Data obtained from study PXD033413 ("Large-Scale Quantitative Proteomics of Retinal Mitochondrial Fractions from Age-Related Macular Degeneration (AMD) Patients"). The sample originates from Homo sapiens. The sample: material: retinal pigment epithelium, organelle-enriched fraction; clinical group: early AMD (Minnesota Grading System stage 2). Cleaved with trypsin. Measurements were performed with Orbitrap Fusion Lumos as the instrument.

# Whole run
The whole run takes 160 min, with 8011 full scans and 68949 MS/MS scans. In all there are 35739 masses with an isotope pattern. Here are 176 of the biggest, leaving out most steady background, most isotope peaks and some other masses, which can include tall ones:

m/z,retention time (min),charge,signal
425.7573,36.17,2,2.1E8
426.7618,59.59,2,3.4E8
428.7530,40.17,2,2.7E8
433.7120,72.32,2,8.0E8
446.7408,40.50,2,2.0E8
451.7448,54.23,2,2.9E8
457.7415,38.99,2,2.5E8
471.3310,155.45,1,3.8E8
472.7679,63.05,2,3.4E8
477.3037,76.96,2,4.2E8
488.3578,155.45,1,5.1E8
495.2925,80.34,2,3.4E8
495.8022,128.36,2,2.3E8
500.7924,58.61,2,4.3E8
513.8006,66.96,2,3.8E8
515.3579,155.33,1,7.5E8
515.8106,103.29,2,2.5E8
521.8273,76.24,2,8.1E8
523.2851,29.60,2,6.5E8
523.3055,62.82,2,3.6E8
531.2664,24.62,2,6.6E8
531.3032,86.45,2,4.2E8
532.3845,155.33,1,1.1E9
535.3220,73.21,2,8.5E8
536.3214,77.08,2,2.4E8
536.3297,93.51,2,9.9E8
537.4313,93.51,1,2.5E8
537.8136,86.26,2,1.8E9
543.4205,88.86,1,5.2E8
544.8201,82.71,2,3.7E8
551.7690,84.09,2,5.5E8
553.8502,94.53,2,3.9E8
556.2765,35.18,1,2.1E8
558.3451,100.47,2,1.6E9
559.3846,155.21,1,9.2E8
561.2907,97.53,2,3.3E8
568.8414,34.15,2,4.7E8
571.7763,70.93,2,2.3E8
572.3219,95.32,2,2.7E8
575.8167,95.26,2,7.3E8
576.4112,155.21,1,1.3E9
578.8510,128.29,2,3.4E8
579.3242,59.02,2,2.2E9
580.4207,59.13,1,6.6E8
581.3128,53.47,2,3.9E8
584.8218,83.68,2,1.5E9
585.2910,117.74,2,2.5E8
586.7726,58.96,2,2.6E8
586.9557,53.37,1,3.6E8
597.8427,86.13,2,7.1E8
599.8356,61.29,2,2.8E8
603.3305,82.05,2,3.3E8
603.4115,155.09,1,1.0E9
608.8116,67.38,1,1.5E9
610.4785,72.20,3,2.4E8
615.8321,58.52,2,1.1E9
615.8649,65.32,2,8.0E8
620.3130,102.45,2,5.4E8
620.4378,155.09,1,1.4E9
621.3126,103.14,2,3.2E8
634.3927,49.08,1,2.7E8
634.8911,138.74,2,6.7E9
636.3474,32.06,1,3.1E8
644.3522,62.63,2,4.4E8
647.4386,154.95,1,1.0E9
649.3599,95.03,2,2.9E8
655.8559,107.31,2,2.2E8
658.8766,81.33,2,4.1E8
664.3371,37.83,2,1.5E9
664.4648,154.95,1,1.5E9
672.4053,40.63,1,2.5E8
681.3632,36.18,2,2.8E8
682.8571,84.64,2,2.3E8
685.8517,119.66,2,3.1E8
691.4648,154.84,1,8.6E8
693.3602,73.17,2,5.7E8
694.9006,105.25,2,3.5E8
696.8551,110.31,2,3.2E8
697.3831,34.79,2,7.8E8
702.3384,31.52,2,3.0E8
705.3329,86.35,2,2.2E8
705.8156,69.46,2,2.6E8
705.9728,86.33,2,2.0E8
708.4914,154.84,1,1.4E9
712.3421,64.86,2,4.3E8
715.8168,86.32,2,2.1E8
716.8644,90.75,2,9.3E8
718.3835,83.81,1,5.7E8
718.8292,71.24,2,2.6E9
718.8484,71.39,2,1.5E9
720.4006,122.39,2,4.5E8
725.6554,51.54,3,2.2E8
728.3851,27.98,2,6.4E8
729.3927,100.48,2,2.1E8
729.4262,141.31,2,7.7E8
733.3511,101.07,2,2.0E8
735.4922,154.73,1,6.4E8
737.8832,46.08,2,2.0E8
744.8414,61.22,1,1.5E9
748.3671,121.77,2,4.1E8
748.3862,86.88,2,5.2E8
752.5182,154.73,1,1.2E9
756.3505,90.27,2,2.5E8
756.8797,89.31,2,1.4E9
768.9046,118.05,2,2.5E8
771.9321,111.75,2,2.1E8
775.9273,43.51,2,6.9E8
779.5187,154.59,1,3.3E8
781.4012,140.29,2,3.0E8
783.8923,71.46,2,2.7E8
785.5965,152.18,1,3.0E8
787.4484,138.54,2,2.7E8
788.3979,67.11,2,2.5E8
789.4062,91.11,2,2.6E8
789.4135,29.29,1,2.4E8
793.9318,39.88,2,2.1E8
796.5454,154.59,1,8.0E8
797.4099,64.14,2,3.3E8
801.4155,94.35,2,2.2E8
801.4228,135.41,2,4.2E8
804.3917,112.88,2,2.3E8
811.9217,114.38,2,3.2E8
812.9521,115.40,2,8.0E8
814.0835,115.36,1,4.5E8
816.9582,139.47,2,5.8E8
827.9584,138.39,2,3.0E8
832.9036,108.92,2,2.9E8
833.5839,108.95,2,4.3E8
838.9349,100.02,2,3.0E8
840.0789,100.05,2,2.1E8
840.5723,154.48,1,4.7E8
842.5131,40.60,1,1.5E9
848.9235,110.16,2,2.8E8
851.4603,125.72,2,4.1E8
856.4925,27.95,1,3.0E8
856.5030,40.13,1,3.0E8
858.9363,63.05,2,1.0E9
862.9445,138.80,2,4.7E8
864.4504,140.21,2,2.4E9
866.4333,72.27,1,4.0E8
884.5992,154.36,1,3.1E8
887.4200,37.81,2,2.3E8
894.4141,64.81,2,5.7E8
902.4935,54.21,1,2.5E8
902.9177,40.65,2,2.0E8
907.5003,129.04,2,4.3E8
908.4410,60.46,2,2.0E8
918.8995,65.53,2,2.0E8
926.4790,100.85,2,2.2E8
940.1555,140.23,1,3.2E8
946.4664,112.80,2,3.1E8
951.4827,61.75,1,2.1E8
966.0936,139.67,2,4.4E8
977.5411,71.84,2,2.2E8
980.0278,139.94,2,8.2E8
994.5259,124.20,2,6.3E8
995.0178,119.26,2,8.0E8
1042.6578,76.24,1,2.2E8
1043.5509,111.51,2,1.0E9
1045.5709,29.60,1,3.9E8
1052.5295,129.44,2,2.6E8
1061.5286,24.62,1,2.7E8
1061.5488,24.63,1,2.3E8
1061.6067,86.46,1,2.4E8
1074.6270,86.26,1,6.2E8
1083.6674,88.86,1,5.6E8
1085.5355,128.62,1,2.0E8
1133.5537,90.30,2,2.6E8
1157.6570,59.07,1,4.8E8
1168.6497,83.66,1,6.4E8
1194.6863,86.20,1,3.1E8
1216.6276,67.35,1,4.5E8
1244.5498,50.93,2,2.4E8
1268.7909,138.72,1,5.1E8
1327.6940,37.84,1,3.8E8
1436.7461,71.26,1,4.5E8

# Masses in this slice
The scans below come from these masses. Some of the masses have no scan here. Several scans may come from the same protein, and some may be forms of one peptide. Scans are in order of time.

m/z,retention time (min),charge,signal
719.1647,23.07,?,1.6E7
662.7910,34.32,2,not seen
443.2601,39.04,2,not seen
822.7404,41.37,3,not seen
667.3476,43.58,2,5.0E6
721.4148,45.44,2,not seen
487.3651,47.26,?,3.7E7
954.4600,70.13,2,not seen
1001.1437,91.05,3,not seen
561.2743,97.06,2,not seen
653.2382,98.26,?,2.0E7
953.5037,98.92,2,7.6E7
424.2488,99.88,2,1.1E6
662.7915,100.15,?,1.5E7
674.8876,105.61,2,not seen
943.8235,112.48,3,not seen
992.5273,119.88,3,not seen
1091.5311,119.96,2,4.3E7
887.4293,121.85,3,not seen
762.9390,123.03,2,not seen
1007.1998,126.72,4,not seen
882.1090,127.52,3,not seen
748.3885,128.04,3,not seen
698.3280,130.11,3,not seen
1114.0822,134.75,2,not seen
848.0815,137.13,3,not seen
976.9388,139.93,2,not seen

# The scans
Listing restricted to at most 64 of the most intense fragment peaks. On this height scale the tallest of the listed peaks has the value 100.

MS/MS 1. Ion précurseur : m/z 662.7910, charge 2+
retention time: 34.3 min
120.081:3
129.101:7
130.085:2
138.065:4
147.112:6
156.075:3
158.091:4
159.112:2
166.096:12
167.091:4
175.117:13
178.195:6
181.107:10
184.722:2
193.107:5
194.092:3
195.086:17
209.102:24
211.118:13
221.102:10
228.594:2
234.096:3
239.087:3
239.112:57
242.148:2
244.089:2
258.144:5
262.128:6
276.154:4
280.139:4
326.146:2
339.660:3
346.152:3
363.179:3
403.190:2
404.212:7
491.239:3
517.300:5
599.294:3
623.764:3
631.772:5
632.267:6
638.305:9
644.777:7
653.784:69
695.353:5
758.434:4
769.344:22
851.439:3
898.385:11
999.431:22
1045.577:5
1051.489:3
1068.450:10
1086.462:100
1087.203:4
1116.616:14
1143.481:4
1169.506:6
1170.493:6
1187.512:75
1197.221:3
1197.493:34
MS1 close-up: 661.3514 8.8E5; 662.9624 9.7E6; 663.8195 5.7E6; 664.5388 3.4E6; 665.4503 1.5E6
Putative peptide: HTSTEMFQGMR
Conf.: confident
Close rivals: none close
Protein: Short-chain dehydrogenase/reductase 3 (DHRS3, O75911)
Fragment ions: immonium F 120.081, y1-NH3 158.091, y1 175.117, a2 211.118, b2-H2O 221.102, b2 239.112, b3 326.146, y3-NH3 346.152, y3 363.179, y4 491.239, y5 638.305, precursor-H2O^2+ 653.784, y6 769.344, y7 898.385, y8 999.431, y9-H2O 1068.450, y9 1086.462, y10-H2O 1169.506, y10-NH3 1170.493, y10 1187.512

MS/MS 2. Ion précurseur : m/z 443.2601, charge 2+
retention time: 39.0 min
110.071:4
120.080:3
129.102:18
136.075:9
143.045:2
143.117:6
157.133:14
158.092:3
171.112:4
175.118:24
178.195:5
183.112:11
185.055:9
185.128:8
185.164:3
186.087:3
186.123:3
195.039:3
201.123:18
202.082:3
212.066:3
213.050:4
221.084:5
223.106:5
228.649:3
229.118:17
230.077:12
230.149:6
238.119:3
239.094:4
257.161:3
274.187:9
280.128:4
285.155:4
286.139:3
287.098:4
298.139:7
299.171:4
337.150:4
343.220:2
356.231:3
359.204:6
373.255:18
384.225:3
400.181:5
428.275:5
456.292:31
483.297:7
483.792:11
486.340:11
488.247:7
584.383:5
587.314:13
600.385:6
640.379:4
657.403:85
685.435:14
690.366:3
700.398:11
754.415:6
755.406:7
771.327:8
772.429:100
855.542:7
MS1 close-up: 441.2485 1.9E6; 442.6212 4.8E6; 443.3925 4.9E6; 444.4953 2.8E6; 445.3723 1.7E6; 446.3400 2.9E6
Putative peptide: IDGNLVVR
Conf.: confident
Close rivals: none close
Protein: NADH-cytochrome b5 reductase 3 (CYB5R3, P00387)
Fragment ions: y1-NH3 158.092, y1 175.118, a2 201.123, b2 229.118, y2-NH3 257.161, y2 274.187, int. GNL 285.155, b3 286.139, int. DGN 287.098, y3-NH3 356.231, y3 373.255, int. GNLV 384.225, b4 400.181, y4 486.340, y5 600.385, y6-NH3 640.379, y6 657.403, y7-H2O 754.415, y7-NH3 755.406, y7 772.429

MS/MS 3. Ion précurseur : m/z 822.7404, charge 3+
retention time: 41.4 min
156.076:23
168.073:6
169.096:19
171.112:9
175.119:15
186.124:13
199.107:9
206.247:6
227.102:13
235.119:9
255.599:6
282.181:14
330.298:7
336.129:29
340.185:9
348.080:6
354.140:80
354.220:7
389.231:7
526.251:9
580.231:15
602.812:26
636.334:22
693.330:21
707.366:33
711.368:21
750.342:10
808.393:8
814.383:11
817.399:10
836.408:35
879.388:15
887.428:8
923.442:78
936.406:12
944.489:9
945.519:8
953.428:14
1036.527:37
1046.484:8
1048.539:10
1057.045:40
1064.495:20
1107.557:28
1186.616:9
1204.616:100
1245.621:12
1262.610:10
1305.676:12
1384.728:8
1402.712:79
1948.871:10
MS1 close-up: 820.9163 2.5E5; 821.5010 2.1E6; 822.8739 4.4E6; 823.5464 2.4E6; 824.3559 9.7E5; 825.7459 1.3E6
Putative peptide: TDHPEIGEGKPTPALSEASSSSIR
Conf.: confident
Close rivals: none close
Protein: a variant or close relative of MICOS complex subunit MIC60 (IMMT, Q16891)
Fragment ions: int. PA 169.096, int. IG 171.112, y1 175.119, int. GK 186.124, int. PT 199.107, int. PE 227.102, int. HP 235.119, int. PAL 282.181, b3-H2O 336.129, int. PEI 340.185, b3 354.140, int. PEIGE 526.251, b5 580.231, y12^2+ 602.812, y6 636.334, b6 693.330, y7 707.366, b7 750.342, y8 836.408, b8 879.388, y9 923.442, b9 936.406, y10 1036.527, b21^2+ 1046.484, y21-NH3^2+ 1048.539, y21^2+ 1057.045, b10 1064.495, y11 1107.557, y12-H2O 1186.616, y12 1204.616, b12 1262.610, y13 1305.676, y14-H2O 1384.728, y14 1402.712

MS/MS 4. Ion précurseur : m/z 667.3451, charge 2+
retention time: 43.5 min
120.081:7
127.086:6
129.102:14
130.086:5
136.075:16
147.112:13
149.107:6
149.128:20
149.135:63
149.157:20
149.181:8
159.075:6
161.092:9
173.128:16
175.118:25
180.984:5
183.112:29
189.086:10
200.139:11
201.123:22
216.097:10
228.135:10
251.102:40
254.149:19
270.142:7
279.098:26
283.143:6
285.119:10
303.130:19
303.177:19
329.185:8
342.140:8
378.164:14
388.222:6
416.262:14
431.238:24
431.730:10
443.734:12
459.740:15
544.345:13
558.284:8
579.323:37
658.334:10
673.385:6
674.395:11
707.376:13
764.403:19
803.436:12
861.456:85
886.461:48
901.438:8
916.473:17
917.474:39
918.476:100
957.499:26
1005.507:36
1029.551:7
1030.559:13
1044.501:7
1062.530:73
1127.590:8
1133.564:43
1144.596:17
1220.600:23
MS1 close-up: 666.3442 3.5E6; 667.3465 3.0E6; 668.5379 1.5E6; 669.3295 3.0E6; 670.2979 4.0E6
Putative peptide: LSAGSGPGQYLQR
Conf.: confident
Close rivals: none close
Protein: Carnitine O-palmitoyltransferase 2, mitochondrial (CPT2, P23786)
Fragment ions: immonium Y 136.075, int. SA 159.075, a2 173.128, y1 175.118, b2-H2O 183.112, b2 201.123, int. SAG 216.097, b3-H2O 254.149, int. SAGS 303.130, y2 303.177, b4 329.185, y3 416.262, y8^2+ 459.740, y11-H2O^2+ 558.284, y4 579.323, precursor-H2O^2+ 658.334, y5 707.376, y6 764.403, y7 861.456, y8 918.476, y9 1005.507, y10 1062.530, y11 1133.564, y12 1220.600

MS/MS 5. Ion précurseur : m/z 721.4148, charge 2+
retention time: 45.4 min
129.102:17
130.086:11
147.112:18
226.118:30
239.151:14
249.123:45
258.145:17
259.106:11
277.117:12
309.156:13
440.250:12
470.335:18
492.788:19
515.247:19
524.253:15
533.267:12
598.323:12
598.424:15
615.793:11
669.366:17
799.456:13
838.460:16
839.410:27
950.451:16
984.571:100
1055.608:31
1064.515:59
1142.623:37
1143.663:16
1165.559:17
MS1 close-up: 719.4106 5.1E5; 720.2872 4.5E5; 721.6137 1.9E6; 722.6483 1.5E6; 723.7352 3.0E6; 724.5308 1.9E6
Putative peptide: VSISAPSSDKPLIK
Conf.: probable
Close rivals: none close
Protein: Lysosomal cobalamin transporter ABCD4 (ABCD4, O14678)
Fragment ions: y1-H2O 129.102, y1-NH3 130.086, y1 147.112, b5-H2O 440.250, y4 470.335, y9^2+ 492.788, int. PSSDK 515.247, y5 598.424, y9 984.571, y10 1055.608

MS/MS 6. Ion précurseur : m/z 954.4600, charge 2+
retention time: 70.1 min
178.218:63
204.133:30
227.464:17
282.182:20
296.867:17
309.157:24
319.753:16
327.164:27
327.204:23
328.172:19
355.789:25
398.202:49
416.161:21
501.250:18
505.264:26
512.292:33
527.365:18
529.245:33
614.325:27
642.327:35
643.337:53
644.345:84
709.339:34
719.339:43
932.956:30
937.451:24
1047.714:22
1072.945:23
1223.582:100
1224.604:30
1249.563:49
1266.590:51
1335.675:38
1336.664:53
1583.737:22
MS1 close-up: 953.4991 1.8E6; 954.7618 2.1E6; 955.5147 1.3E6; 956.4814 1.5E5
Putative peptide: LPASC[+57.0215]LPASDSFRSDVGK isolated at M+1
Conf.: unlikely
Close rivals: DGENKGRQFYAC[+57.0215]PLPR [unlikely]
Protein: WD repeat-containing protein 7 (WDR7, Q9Y4E6), if the peptide is right
Fragment ions, assuming the first: y2 204.133, b3 282.182, a5 501.250, y5 505.264, b5 529.245, b6 642.327, y6-NH3 644.345

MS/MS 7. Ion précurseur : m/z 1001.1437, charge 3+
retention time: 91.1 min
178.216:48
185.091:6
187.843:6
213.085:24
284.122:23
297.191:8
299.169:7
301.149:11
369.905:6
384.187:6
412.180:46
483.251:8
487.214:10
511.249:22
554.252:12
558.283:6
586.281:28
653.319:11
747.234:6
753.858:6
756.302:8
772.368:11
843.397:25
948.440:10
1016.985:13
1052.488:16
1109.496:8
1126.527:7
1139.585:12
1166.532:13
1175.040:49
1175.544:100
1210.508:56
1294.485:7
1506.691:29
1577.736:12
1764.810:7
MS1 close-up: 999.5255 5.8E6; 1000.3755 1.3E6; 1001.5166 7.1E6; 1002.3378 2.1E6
Putative peptide: AAPDAQVPPEYVWAPAKPPEETSDHADL
Conf.: possible
Close rivals: none close
Protein: Selenoprotein M (SELENOM, Q8WWX9), if the peptide is right
Fragment ions: int. APD 284.122, int. PAK 297.191, int. AQV 299.169, int. PDAQ 412.180, int. PPEY 487.214, int. PDAQV 511.249, b6 554.252, int. PPEYV 586.281, b7 653.319, y14^2+ 753.858, y20^2+ 1126.527, y21-NH3^2+ 1166.532, y21^2+ 1175.040, y21^2+ iso1 1175.544, y11 1210.508, y14 1506.691, y15 1577.736

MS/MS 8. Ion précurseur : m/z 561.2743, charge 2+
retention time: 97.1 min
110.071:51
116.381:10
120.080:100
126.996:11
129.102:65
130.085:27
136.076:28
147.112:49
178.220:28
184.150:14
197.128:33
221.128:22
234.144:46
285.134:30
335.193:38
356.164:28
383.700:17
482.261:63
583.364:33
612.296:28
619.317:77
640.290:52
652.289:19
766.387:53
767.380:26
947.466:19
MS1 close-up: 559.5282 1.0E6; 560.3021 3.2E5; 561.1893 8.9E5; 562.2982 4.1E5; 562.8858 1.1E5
Putative peptide: [-17.0265]-QLMFHFTSK
Conf.: confident
Close rivals: none close
Protein: Cytochrome c oxidase subunit 3 (MT-CO3, P00414)
Fragment ions: immonium H 110.071, immonium F 120.080, y1-H2O 129.102, y1-NH3 130.085, y1 147.112, a2 197.128, y2 234.144, int. FH 285.134, y3 335.193, b3 356.164, y6^2+ 383.700, y4 482.261, a5 612.296, y5 619.317, b5 640.290, y6 766.387

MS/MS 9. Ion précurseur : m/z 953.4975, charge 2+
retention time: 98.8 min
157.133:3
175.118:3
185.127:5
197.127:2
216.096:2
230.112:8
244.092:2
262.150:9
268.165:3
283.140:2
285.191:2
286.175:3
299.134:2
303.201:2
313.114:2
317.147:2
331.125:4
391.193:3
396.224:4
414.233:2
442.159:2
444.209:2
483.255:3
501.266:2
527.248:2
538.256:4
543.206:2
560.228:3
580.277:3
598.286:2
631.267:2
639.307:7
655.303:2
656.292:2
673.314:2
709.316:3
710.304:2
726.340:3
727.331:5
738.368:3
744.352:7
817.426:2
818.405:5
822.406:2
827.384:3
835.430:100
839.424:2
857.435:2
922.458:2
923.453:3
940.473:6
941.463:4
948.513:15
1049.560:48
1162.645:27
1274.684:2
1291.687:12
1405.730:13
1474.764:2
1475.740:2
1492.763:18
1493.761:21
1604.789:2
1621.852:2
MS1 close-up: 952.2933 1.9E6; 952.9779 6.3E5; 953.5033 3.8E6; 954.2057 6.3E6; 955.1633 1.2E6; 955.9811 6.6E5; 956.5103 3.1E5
Putative peptide: LATQSNEITIPVTFESR
Conf.: confident
Close rivals: none close
Protein: Heat shock protein beta-1 (HSPB1, P04792)
Fragment ions: a2 157.133, y1 175.118, b2 185.127, int. PV 197.127, int. QS 216.096, int. TQ 230.112, int. NE 244.092, y2 262.150, b3-H2O 268.165, b3 286.175, int. TQS-H2O 299.134, int. SNE-H2O 313.114, int. TQS 317.147, int. SNE 331.125, y3 391.193, b4-H2O 396.224, b4 414.233, int. SNEI 444.209, b5-H2O 483.255, b5 501.266, y4 538.256, b6-NH3 598.286, y5 639.307, b7-H2O 726.340, b7-NH3 727.331, b7 744.352, y7-H2O 817.426, y7-NH3 818.405, y7 835.430, b8-H2O 839.424, b8 857.435, b9-H2O 940.473, b9-NH3 941.463, y8 948.513, y9 1049.560, y10 1162.645, y11 1291.687, y12 1405.730, y13-H2O 1474.764, y13-NH3 1475.740, y13 1492.763, y13 iso1 1493.761

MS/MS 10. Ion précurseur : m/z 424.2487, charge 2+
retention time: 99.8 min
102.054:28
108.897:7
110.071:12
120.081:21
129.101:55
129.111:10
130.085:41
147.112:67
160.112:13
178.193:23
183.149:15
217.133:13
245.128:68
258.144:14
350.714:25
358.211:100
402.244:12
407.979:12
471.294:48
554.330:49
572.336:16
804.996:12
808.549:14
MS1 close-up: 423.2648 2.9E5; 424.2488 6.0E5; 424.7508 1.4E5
Putative peptide: PFLLTEK
Conf.: confident
Close rivals: none close
Protein: 1-phosphatidylinositol 3-phosphate 5-kinase (PIKFYVE, Q9Y2I7)
Fragment ions: immonium E 102.054, immonium F 120.081, y1-H2O 129.101, y1-NH3 130.085, y1 147.112, a2 217.133, b2 245.128, y2-H2O 258.144, b3 358.211, b4 471.294, b5-H2O 554.330, b5 572.336

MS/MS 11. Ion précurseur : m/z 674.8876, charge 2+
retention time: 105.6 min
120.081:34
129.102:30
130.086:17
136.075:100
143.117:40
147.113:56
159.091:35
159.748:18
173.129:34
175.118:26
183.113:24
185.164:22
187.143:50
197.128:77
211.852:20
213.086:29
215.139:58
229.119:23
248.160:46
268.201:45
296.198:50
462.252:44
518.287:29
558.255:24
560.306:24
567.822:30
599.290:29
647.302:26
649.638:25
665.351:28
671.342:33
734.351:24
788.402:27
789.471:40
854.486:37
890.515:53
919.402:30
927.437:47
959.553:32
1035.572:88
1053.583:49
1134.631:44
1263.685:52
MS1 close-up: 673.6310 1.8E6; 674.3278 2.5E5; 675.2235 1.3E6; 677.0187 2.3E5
Putative peptide: none found

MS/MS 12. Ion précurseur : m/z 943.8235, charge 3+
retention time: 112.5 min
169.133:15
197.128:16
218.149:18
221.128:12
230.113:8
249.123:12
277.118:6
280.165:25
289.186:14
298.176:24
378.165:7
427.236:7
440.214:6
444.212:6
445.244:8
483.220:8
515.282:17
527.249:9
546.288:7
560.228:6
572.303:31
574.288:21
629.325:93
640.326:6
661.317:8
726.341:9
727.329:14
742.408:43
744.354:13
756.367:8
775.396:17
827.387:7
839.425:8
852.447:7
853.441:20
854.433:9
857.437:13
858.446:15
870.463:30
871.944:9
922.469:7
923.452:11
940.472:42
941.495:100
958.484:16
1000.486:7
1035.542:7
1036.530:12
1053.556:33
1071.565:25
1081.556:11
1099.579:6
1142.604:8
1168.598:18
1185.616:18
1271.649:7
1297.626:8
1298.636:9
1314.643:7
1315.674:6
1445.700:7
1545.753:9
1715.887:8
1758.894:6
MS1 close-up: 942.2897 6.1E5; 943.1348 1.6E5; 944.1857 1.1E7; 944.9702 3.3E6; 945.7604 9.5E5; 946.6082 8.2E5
Compared with scan 9, the neutral mass is about 923.47 Da heavier. Shared peaks include scan 9's b7 and b8. Shifted by that mass: that scan's y2 to 1185.616 (y12 here), y7 to 1758.894 (y17 here).
Putative peptide: LATQSNEITIPVTFESR[+0.9840]AQLGGPEAAK
Conf.: probable
Close rivals: none close
Protein: Heat shock protein beta-1 (HSPB1, P04792)
Fragment ions: int. PV-CO 169.133, int. PV 197.128, y2 218.149, int. TF-CO 221.128, int. TQ 230.113, int. TF 249.123, int. FE 277.118, int. PVT-H2O 280.165, y3 289.186, int. PVT 298.176, int. TFE 378.165, int. PVTF 445.244, y5 515.282, y6 572.303, int. PVTFE 574.288, y7 629.325, int. PVTFES 661.317, b7-H2O 726.341, b7-NH3 727.329, y8 742.408, b7 744.354, b8-H2O 839.425, y9-H2O 852.447, y9-NH3 853.441, b8 857.437, y9 870.463, b9-H2O 940.472, y10 941.495, b9 958.484, b10-H2O 1053.556, b10 1071.565, y11-NH3 1081.556, y21-NH3^2+ 1099.579, y12 1185.616, y13-NH3 1297.626, y13-NH3 iso1 1298.636, y15-NH3 1545.753, y17 1758.894

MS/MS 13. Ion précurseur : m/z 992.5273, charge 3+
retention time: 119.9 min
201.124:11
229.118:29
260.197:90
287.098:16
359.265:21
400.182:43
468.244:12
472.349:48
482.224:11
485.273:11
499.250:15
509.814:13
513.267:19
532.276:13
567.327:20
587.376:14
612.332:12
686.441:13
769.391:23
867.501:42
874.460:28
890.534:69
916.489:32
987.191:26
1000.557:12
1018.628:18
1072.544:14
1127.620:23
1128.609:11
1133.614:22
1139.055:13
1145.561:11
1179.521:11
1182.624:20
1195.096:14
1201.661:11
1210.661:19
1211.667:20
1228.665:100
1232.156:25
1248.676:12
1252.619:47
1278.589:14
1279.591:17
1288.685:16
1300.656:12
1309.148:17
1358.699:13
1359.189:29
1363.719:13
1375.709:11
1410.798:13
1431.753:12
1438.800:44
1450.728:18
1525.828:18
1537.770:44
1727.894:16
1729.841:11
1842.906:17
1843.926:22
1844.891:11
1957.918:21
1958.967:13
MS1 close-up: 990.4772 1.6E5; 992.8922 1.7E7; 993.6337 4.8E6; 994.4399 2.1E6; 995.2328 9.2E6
Putative peptide: IDGNLVVRPYTPISSDDDKGFVDLVIK
Conf.: confident
Close rivals: none close
Protein: NADH-cytochrome b5 reductase 3 (CYB5R3, P00387)
Fragment ions: a2 201.124, b2 229.118, y2 260.197, int. DGN 287.098, y3 359.265, b4 400.182, y4 472.349, a5 485.273, y9^2+ 509.814, b5 513.267, y10^2+ 567.327, y5 587.376, b6 612.332, y6 686.441, y14^2+ 769.391, b8 867.501, y16^2+ 874.460, y8 890.534, y25^3+ 916.489, y9 1018.628, b10 1127.620, b21^2+ 1145.561, y21^2+ 1182.624, b22^2+ 1195.096, b11-H2O 1210.661, b11-H2O iso1 1211.667, b11 1228.665, y22^2+ 1232.156, y11 1248.676, b23^2+ 1252.619, y23^2+ 1288.685, b24-NH3^2+ 1300.656, b24^2+ 1309.148, b25^2+ 1358.699, b25^2+ iso1 1359.189, y12 1363.719, a13 1410.798, y26^2+ 1431.753, b13 1438.800, y13 1450.728, b14 1525.828, y14 1537.770, b16 1727.894, b17 1842.906, b18 1957.918

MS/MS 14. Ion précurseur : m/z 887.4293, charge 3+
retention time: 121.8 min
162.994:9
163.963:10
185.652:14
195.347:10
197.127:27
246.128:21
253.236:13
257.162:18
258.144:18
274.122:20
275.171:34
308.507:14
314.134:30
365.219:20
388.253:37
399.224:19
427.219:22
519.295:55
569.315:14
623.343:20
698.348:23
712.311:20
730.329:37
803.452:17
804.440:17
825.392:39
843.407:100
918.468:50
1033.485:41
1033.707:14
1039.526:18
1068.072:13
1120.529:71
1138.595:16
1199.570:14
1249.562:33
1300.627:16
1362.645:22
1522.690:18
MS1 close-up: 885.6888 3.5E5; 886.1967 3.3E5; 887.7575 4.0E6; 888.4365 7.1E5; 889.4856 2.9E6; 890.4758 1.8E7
Putative peptide: LTSDPTDIPVVC[+57.0215]LESDN[+0.9840]GNIMIQK
Conf.: probable
Close rivals: LTSDPTDIPVVC[+57.0215]LESDNGN[+0.9840]IMIQK [unlikely]
Protein: Ragulator complex protein LAMTOR5 (LAMTOR5, O43504)
Fragment ions, assuming the first: b2-H2O 197.127, int. C[+57.0215]L-CO 246.128, y2-H2O 257.162, y2-NH3 258.144, int. C[+57.0215]L 274.122, y2 275.171, int. DPT 314.134, y3 388.253, int. PTDI 427.219, y4 519.295, int. PVVC[+57.0215]LE 698.348, b7-H2O 712.311, b7 730.329, y7 803.452, b8-H2O 825.392, b8 843.407, y8 918.468, y9 1033.485, b10 1039.526, y10 1120.529, b11 1138.595, y11 1249.562, y12 1362.645, y13 1522.690

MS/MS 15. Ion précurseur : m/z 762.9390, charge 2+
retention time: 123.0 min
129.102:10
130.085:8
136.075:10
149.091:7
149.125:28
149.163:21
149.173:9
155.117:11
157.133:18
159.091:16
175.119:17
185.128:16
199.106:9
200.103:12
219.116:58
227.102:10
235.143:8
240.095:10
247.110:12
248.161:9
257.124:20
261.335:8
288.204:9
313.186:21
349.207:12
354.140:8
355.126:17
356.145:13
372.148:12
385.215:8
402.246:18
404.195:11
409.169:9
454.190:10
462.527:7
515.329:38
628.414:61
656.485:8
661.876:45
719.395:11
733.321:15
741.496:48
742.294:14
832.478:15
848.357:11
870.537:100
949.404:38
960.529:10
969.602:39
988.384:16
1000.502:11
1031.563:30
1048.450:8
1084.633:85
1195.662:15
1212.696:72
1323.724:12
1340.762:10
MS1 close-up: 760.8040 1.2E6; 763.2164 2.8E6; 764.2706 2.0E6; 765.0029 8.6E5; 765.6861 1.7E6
Putative peptide: LAQQDVEILLNLR
Conf.: confident
Close rivals: none close
Protein: RAD50-interacting protein 1 (RINT1, Q6NUQ1)
Fragment ions: a2 157.133, y1 175.119, b2 185.128, int. AQ 200.103, int. QQ 257.124, y2 288.204, b3 313.186, int. QQD 372.148, y3-NH3 385.215, y3 402.246, y4 515.329, y5 628.414, y11-H2O^2+ 661.876, y6 741.496, y7 870.537, y8 969.602, y9 1084.633, y10-NH3 1195.662, y10 1212.696, y11-NH3 1323.724, y11 1340.762

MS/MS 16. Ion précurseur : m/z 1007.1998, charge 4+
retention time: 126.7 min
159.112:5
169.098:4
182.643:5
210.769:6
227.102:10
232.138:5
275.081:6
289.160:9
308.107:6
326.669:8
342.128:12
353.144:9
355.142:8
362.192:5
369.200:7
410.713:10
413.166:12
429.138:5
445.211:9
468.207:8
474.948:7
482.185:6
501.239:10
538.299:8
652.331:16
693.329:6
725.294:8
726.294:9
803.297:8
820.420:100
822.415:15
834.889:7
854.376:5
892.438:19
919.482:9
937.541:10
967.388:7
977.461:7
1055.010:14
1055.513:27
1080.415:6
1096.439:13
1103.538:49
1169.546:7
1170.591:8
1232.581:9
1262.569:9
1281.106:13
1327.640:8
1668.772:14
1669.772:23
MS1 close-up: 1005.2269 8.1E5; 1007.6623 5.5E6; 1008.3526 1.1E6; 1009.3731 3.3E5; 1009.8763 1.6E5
Putative peptide: TEFC[+57.0215]NPAFEPESGPPC[+57.0215]PPPVFPEDASYSVPAPWHGR
Conf.: probable
Close rivals: none close
Protein: Membrane frizzled-related protein (MFRP, Q9BY79)
Fragment ions: int. PA 169.098, int. EP 227.102, y2 232.138, int. C[+57.0215]N 275.081, int. FC[+57.0215] 308.107, y5^2+ 326.669, int. PED 342.128, int. PPC[+57.0215] 355.142, y6^2+ 362.192, y3 369.200, y7^2+ 410.713, int. PEDA 413.166, int. PESGP 468.207, int. PPPVF 538.299, y5 652.331, b7-NH3 803.297, y7 820.420, y15^2+ 834.889, y8 919.482, b8 967.388, y27^3+ 977.461, y19^2+ 1055.010, y19^2+ iso1 1055.513, b9 1096.439, y20^2+ 1103.538, y12 1327.640, y15 1668.772, y15 iso1 1669.772

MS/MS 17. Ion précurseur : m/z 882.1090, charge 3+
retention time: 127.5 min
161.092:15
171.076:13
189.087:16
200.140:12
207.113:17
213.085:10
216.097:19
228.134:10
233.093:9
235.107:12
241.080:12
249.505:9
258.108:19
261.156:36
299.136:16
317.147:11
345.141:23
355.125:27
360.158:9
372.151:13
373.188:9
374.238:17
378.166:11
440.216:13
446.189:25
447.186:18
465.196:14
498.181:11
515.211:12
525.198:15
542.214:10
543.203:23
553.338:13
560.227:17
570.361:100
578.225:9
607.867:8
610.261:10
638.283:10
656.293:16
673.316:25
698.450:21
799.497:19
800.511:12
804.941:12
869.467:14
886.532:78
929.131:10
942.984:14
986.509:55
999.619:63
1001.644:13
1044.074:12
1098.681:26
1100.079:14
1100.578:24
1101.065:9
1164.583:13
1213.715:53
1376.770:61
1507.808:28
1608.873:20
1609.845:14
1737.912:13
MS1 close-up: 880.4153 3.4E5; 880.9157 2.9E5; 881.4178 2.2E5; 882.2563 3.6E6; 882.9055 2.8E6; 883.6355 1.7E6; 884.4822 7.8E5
Putative peptide: TSQENISFETMYDVLSTKPVLNK
Conf.: confident
Close rivals: none close
Protein: Acid ceramidase (ASAH1, Q13510)
Fragment ions: a2 161.092, b2-H2O 171.076, b2 189.087, int. NI-CO 200.140, int. SF-CO 207.113, int. SQ 216.097, int. NI 228.134, int. SF 235.107, int. QE 258.108, y2 261.156, b3-H2O 299.136, b3 317.147, int. SQE 345.141, int. FET-H2O 360.158, int. QEN 372.151, y3 374.238, int. FET 378.166, b4 446.189, int. SFET 465.196, int. ETMY 525.198, b5-H2O 542.214, b5-NH3 543.203, y5-NH3 553.338, b5 560.227, y5 570.361, b6-NH3 656.293, b6 673.316, y6 698.450, y7 799.497, y14^2+ 804.941, y15^2+ 869.467, y8 886.532, y16^2+ 942.984, y17^2+ 986.509, y9 999.619, y10 1098.681, y19^2+ 1100.079, y19^2+ iso1 1100.578, y20^2+ 1164.583, y11 1213.715, y12 1376.770, y13 1507.808, y14 1608.873, y15 1737.912

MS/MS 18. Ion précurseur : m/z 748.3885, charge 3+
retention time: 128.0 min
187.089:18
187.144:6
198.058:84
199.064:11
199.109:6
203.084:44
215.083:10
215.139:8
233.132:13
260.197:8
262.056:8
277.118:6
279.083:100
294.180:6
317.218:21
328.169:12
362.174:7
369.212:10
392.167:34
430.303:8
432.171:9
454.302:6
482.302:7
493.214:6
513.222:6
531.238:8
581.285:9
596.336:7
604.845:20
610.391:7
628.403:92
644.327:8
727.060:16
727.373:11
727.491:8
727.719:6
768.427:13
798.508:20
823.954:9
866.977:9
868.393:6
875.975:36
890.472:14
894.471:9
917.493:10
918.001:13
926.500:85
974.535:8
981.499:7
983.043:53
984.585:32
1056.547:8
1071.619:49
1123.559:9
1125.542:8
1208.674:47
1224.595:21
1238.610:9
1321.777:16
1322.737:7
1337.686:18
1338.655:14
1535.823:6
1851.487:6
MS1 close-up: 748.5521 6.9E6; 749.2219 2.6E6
Putative peptide: MM[+15.9949]ITSQDVLHSWAVPTLGLK
Conf.: likely
Close rivals: M[+15.9949]MITSQDVLHSWAVPTLGLK [unlikely]
Protein: Cytochrome c oxidase subunit 2 (MT-CO2, P00403)
Fragment ions, assuming the first: int. IT-CO 187.144, int. PT 199.109, b2-CH4SO 215.083, int. IT 215.139, y2 260.197, b2 279.083, y3 317.218, b3-CH4SO 328.169, int. M[+15.9949]IT 362.174, int. AVPT 369.212, b3 392.167, y4 430.303, int. TSQD 432.171, b4 493.214, y11^2+ 604.845, y6-H2O 610.391, y6 628.403, precursor-CH4SO^3+ 727.060, y14^2+ 768.427, y8 798.508, y15-NH3^2+ 823.954, y16-H2O^2+ 866.977, y16^2+ 875.975, y17-H2O^2+ 917.493, y17-H2O^2+ iso1 918.001, y17^2+ 926.500, y18-NH3^2+ 974.535, y18^2+ 983.043, y9 984.585, y10 1071.619, y11 1208.674

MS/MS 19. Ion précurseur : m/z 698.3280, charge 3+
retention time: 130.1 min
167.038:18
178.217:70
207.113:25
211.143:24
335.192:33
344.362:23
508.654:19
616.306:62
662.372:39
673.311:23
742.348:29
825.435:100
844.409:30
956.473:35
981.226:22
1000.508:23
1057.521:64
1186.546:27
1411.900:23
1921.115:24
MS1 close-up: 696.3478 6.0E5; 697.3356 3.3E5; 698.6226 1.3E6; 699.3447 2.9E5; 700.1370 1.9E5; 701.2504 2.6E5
Against scan 17, this peptide measures about 551.34 Da lighter. The peaks in common include scan 17's b6. Shifted by that mass: scan 17's y8 to 335.192 (y3 here), y11 to 662.372 (y6 here), y12 to 825.435 (y7 here), y13 to 956.473 (y8 here), y14 to 1057.521 (y9 here).
Putative peptide: TSQENISFETMYDVLSTK
Conf.: probable
Close rivals: none close
Protein: Acid ceramidase (ASAH1, Q13510)
Fragment ions: y3 335.192, y6 662.372, b6 673.311, y7 825.435, y8 956.473, y9 1057.521, y10 1186.546

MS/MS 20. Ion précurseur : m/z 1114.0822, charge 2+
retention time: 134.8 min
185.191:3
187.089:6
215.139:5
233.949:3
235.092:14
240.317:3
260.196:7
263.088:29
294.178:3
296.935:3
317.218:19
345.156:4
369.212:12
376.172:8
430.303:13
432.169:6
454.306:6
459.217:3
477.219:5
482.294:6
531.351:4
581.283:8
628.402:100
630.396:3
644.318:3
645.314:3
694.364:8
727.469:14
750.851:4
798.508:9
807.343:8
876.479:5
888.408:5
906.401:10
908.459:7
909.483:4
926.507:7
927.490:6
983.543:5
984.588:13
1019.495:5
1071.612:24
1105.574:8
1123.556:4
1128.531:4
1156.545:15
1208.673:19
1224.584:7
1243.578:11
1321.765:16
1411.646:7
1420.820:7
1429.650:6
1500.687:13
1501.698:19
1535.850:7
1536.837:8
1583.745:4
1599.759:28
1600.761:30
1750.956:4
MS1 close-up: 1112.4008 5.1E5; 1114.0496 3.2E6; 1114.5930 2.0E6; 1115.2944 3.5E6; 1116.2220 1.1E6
Putative peptide: MMITSQDVLHSWAVPTLGLK
Conf.: confident
Close rivals: none close
Protein: Cytochrome c oxidase subunit 2 (MT-CO2, P00403)
Fragment ions: int. IT 215.139, a2 235.092, y2 260.196, b2 263.088, y3 317.218, int. SWA 345.156, int. AVPT 369.212, b3 376.172, y4 430.303, int. TSQD 432.169, b4-H2O 459.217, b4 477.219, int. PTLGL 482.294, y5 531.351, y6 628.402, y7 727.469, b13^2+ 750.851, y8 798.508, b7 807.343, b8-H2O 888.408, b8 906.401, y17^2+ 926.507, y9 984.588, b9 1019.495, y10 1071.612, precursor-NH3^2+ 1105.574, b10 1156.545, y11 1208.673, b11 1243.578, y12 1321.765, b12-H2O 1411.646, y13 1420.820, b12 1429.650, b13 1500.687, b13 iso1 1501.698, y14 1535.850, b14 1599.759, b14 iso1 1600.761, y16 1750.956

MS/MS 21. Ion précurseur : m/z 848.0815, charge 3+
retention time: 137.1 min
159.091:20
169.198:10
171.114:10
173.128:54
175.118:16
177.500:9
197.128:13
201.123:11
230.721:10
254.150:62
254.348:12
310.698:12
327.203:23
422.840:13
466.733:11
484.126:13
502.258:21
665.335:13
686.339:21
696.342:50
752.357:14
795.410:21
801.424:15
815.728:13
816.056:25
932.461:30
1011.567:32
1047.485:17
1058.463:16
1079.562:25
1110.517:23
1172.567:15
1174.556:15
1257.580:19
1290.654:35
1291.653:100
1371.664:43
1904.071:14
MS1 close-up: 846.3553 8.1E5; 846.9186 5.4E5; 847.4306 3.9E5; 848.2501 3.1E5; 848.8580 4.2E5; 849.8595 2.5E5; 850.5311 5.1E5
Putative peptide: PPPMIQYAC[+57.0215]LPNLDHVGHPTER
Conf.: probable
Close rivals: none close
Protein: NADH-cytochrome b5 reductase 3 (CYB5R3, P00387)
Fragment ions: y1 175.118, y8^2+ 466.733, y4 502.258, y12^2+ 686.339, y6 696.342, y7 795.410, y21^3+ 815.728, y21^3+ iso1 816.056, y8 932.461, y9 1047.485, b9 1058.463, y20^2+ 1174.556, y11-NH3 1257.580, y12 1371.664

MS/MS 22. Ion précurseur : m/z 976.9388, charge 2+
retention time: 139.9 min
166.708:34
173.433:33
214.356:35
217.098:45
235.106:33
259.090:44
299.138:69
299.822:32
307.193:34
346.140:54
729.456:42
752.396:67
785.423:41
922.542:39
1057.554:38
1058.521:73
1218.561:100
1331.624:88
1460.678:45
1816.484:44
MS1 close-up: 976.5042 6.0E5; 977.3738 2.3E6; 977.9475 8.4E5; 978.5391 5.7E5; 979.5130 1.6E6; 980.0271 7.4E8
Putative peptide: FSEEELC[+57.0215]SWYQSFLK
Conf.: probable
Close rivals: none close
Protein: Recoverin (RCVRN, P35243)
Fragment ions: b2-H2O 217.098, b2 235.106, int. EE 259.090, b3-H2O 346.140, y6 785.423, y8 1058.521, y9 1218.561, y10 1331.624, y11 1460.678

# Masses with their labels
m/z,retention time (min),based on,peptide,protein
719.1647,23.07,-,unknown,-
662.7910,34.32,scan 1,HTSTEMFQGMR,DHRS3
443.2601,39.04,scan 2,IDGNLVVR,CYB5R3
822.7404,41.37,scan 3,TDHPEIGEGKPTPALSEASSSSIR,a variant or close relative of IMMT
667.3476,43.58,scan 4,LSAGSGPGQYLQR,CPT2
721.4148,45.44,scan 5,VSISAPSSDKPLIK,ABCD4
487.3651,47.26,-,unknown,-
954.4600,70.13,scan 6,LPASC[+57.0215]LPASDSFRSDVGK isolated at M+1 (only a guess),"WDR7, if the peptide is right"
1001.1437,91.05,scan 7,AAPDAQVPPEYVWAPAKPPEETSDHADL (uncertain),"SELENOM, if the peptide is right"
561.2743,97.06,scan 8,[-17.0265]-QLMFHFTSK,MT-CO3
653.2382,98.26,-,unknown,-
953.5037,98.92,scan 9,LATQSNEITIPVTFESR,HSPB1
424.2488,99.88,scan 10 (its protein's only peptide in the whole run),PFLLTEK,PIKFYVE (rests on one peptide)
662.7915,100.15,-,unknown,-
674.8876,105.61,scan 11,unknown,-
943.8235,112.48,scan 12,LATQSNEITIPVTFESR[+0.9840]AQLGGPEAAK,HSPB1
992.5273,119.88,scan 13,IDGNLVVRPYTPISSDDDKGFVDLVIK,CYB5R3
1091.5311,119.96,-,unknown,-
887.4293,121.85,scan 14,LTSDPTDIPVVC[+57.0215]LESDN[+0.9840]GNIMIQK (site uncertain),LAMTOR5
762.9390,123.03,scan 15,LAQQDVEILLNLR,RINT1
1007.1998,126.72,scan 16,TEFC[+57.0215]NPAFEPESGPPC[+57.0215]PPPVFPEDASYSVPAPWHGR,MFRP
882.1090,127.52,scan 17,TSQENISFETMYDVLSTKPVLNK,ASAH1
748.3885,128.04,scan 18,MM[+15.9949]ITSQDVLHSWAVPTLGLK (site uncertain),MT-CO2
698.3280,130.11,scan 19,TSQENISFETMYDVLSTK,ASAH1
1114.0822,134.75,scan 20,MMITSQDVLHSWAVPTLGLK,MT-CO2
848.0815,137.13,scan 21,PPPMIQYAC[+57.0215]LPNLDHVGHPTER,CYB5R3
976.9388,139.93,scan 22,FSEEELC[+57.0215]SWYQSFLK,RCVRN

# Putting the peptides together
- Scans 2, 13 and 21: 3 peptides of NADH-cytochrome b5 reductase 3 (CYB5R3, P00387). These scans cover residues 85-111 and 276-297 of its 301 residues.
- Scans 9 and 12: 2 peptides of Heat shock protein beta-1 (HSPB1, P04792). These scans cover residues 172-198 of its 205 residues.
- Scans 17 and 19: 2 peptides of Acid ceramidase (ASAH1, Q13510). These scans cover residues 344-366 of its 395 residues.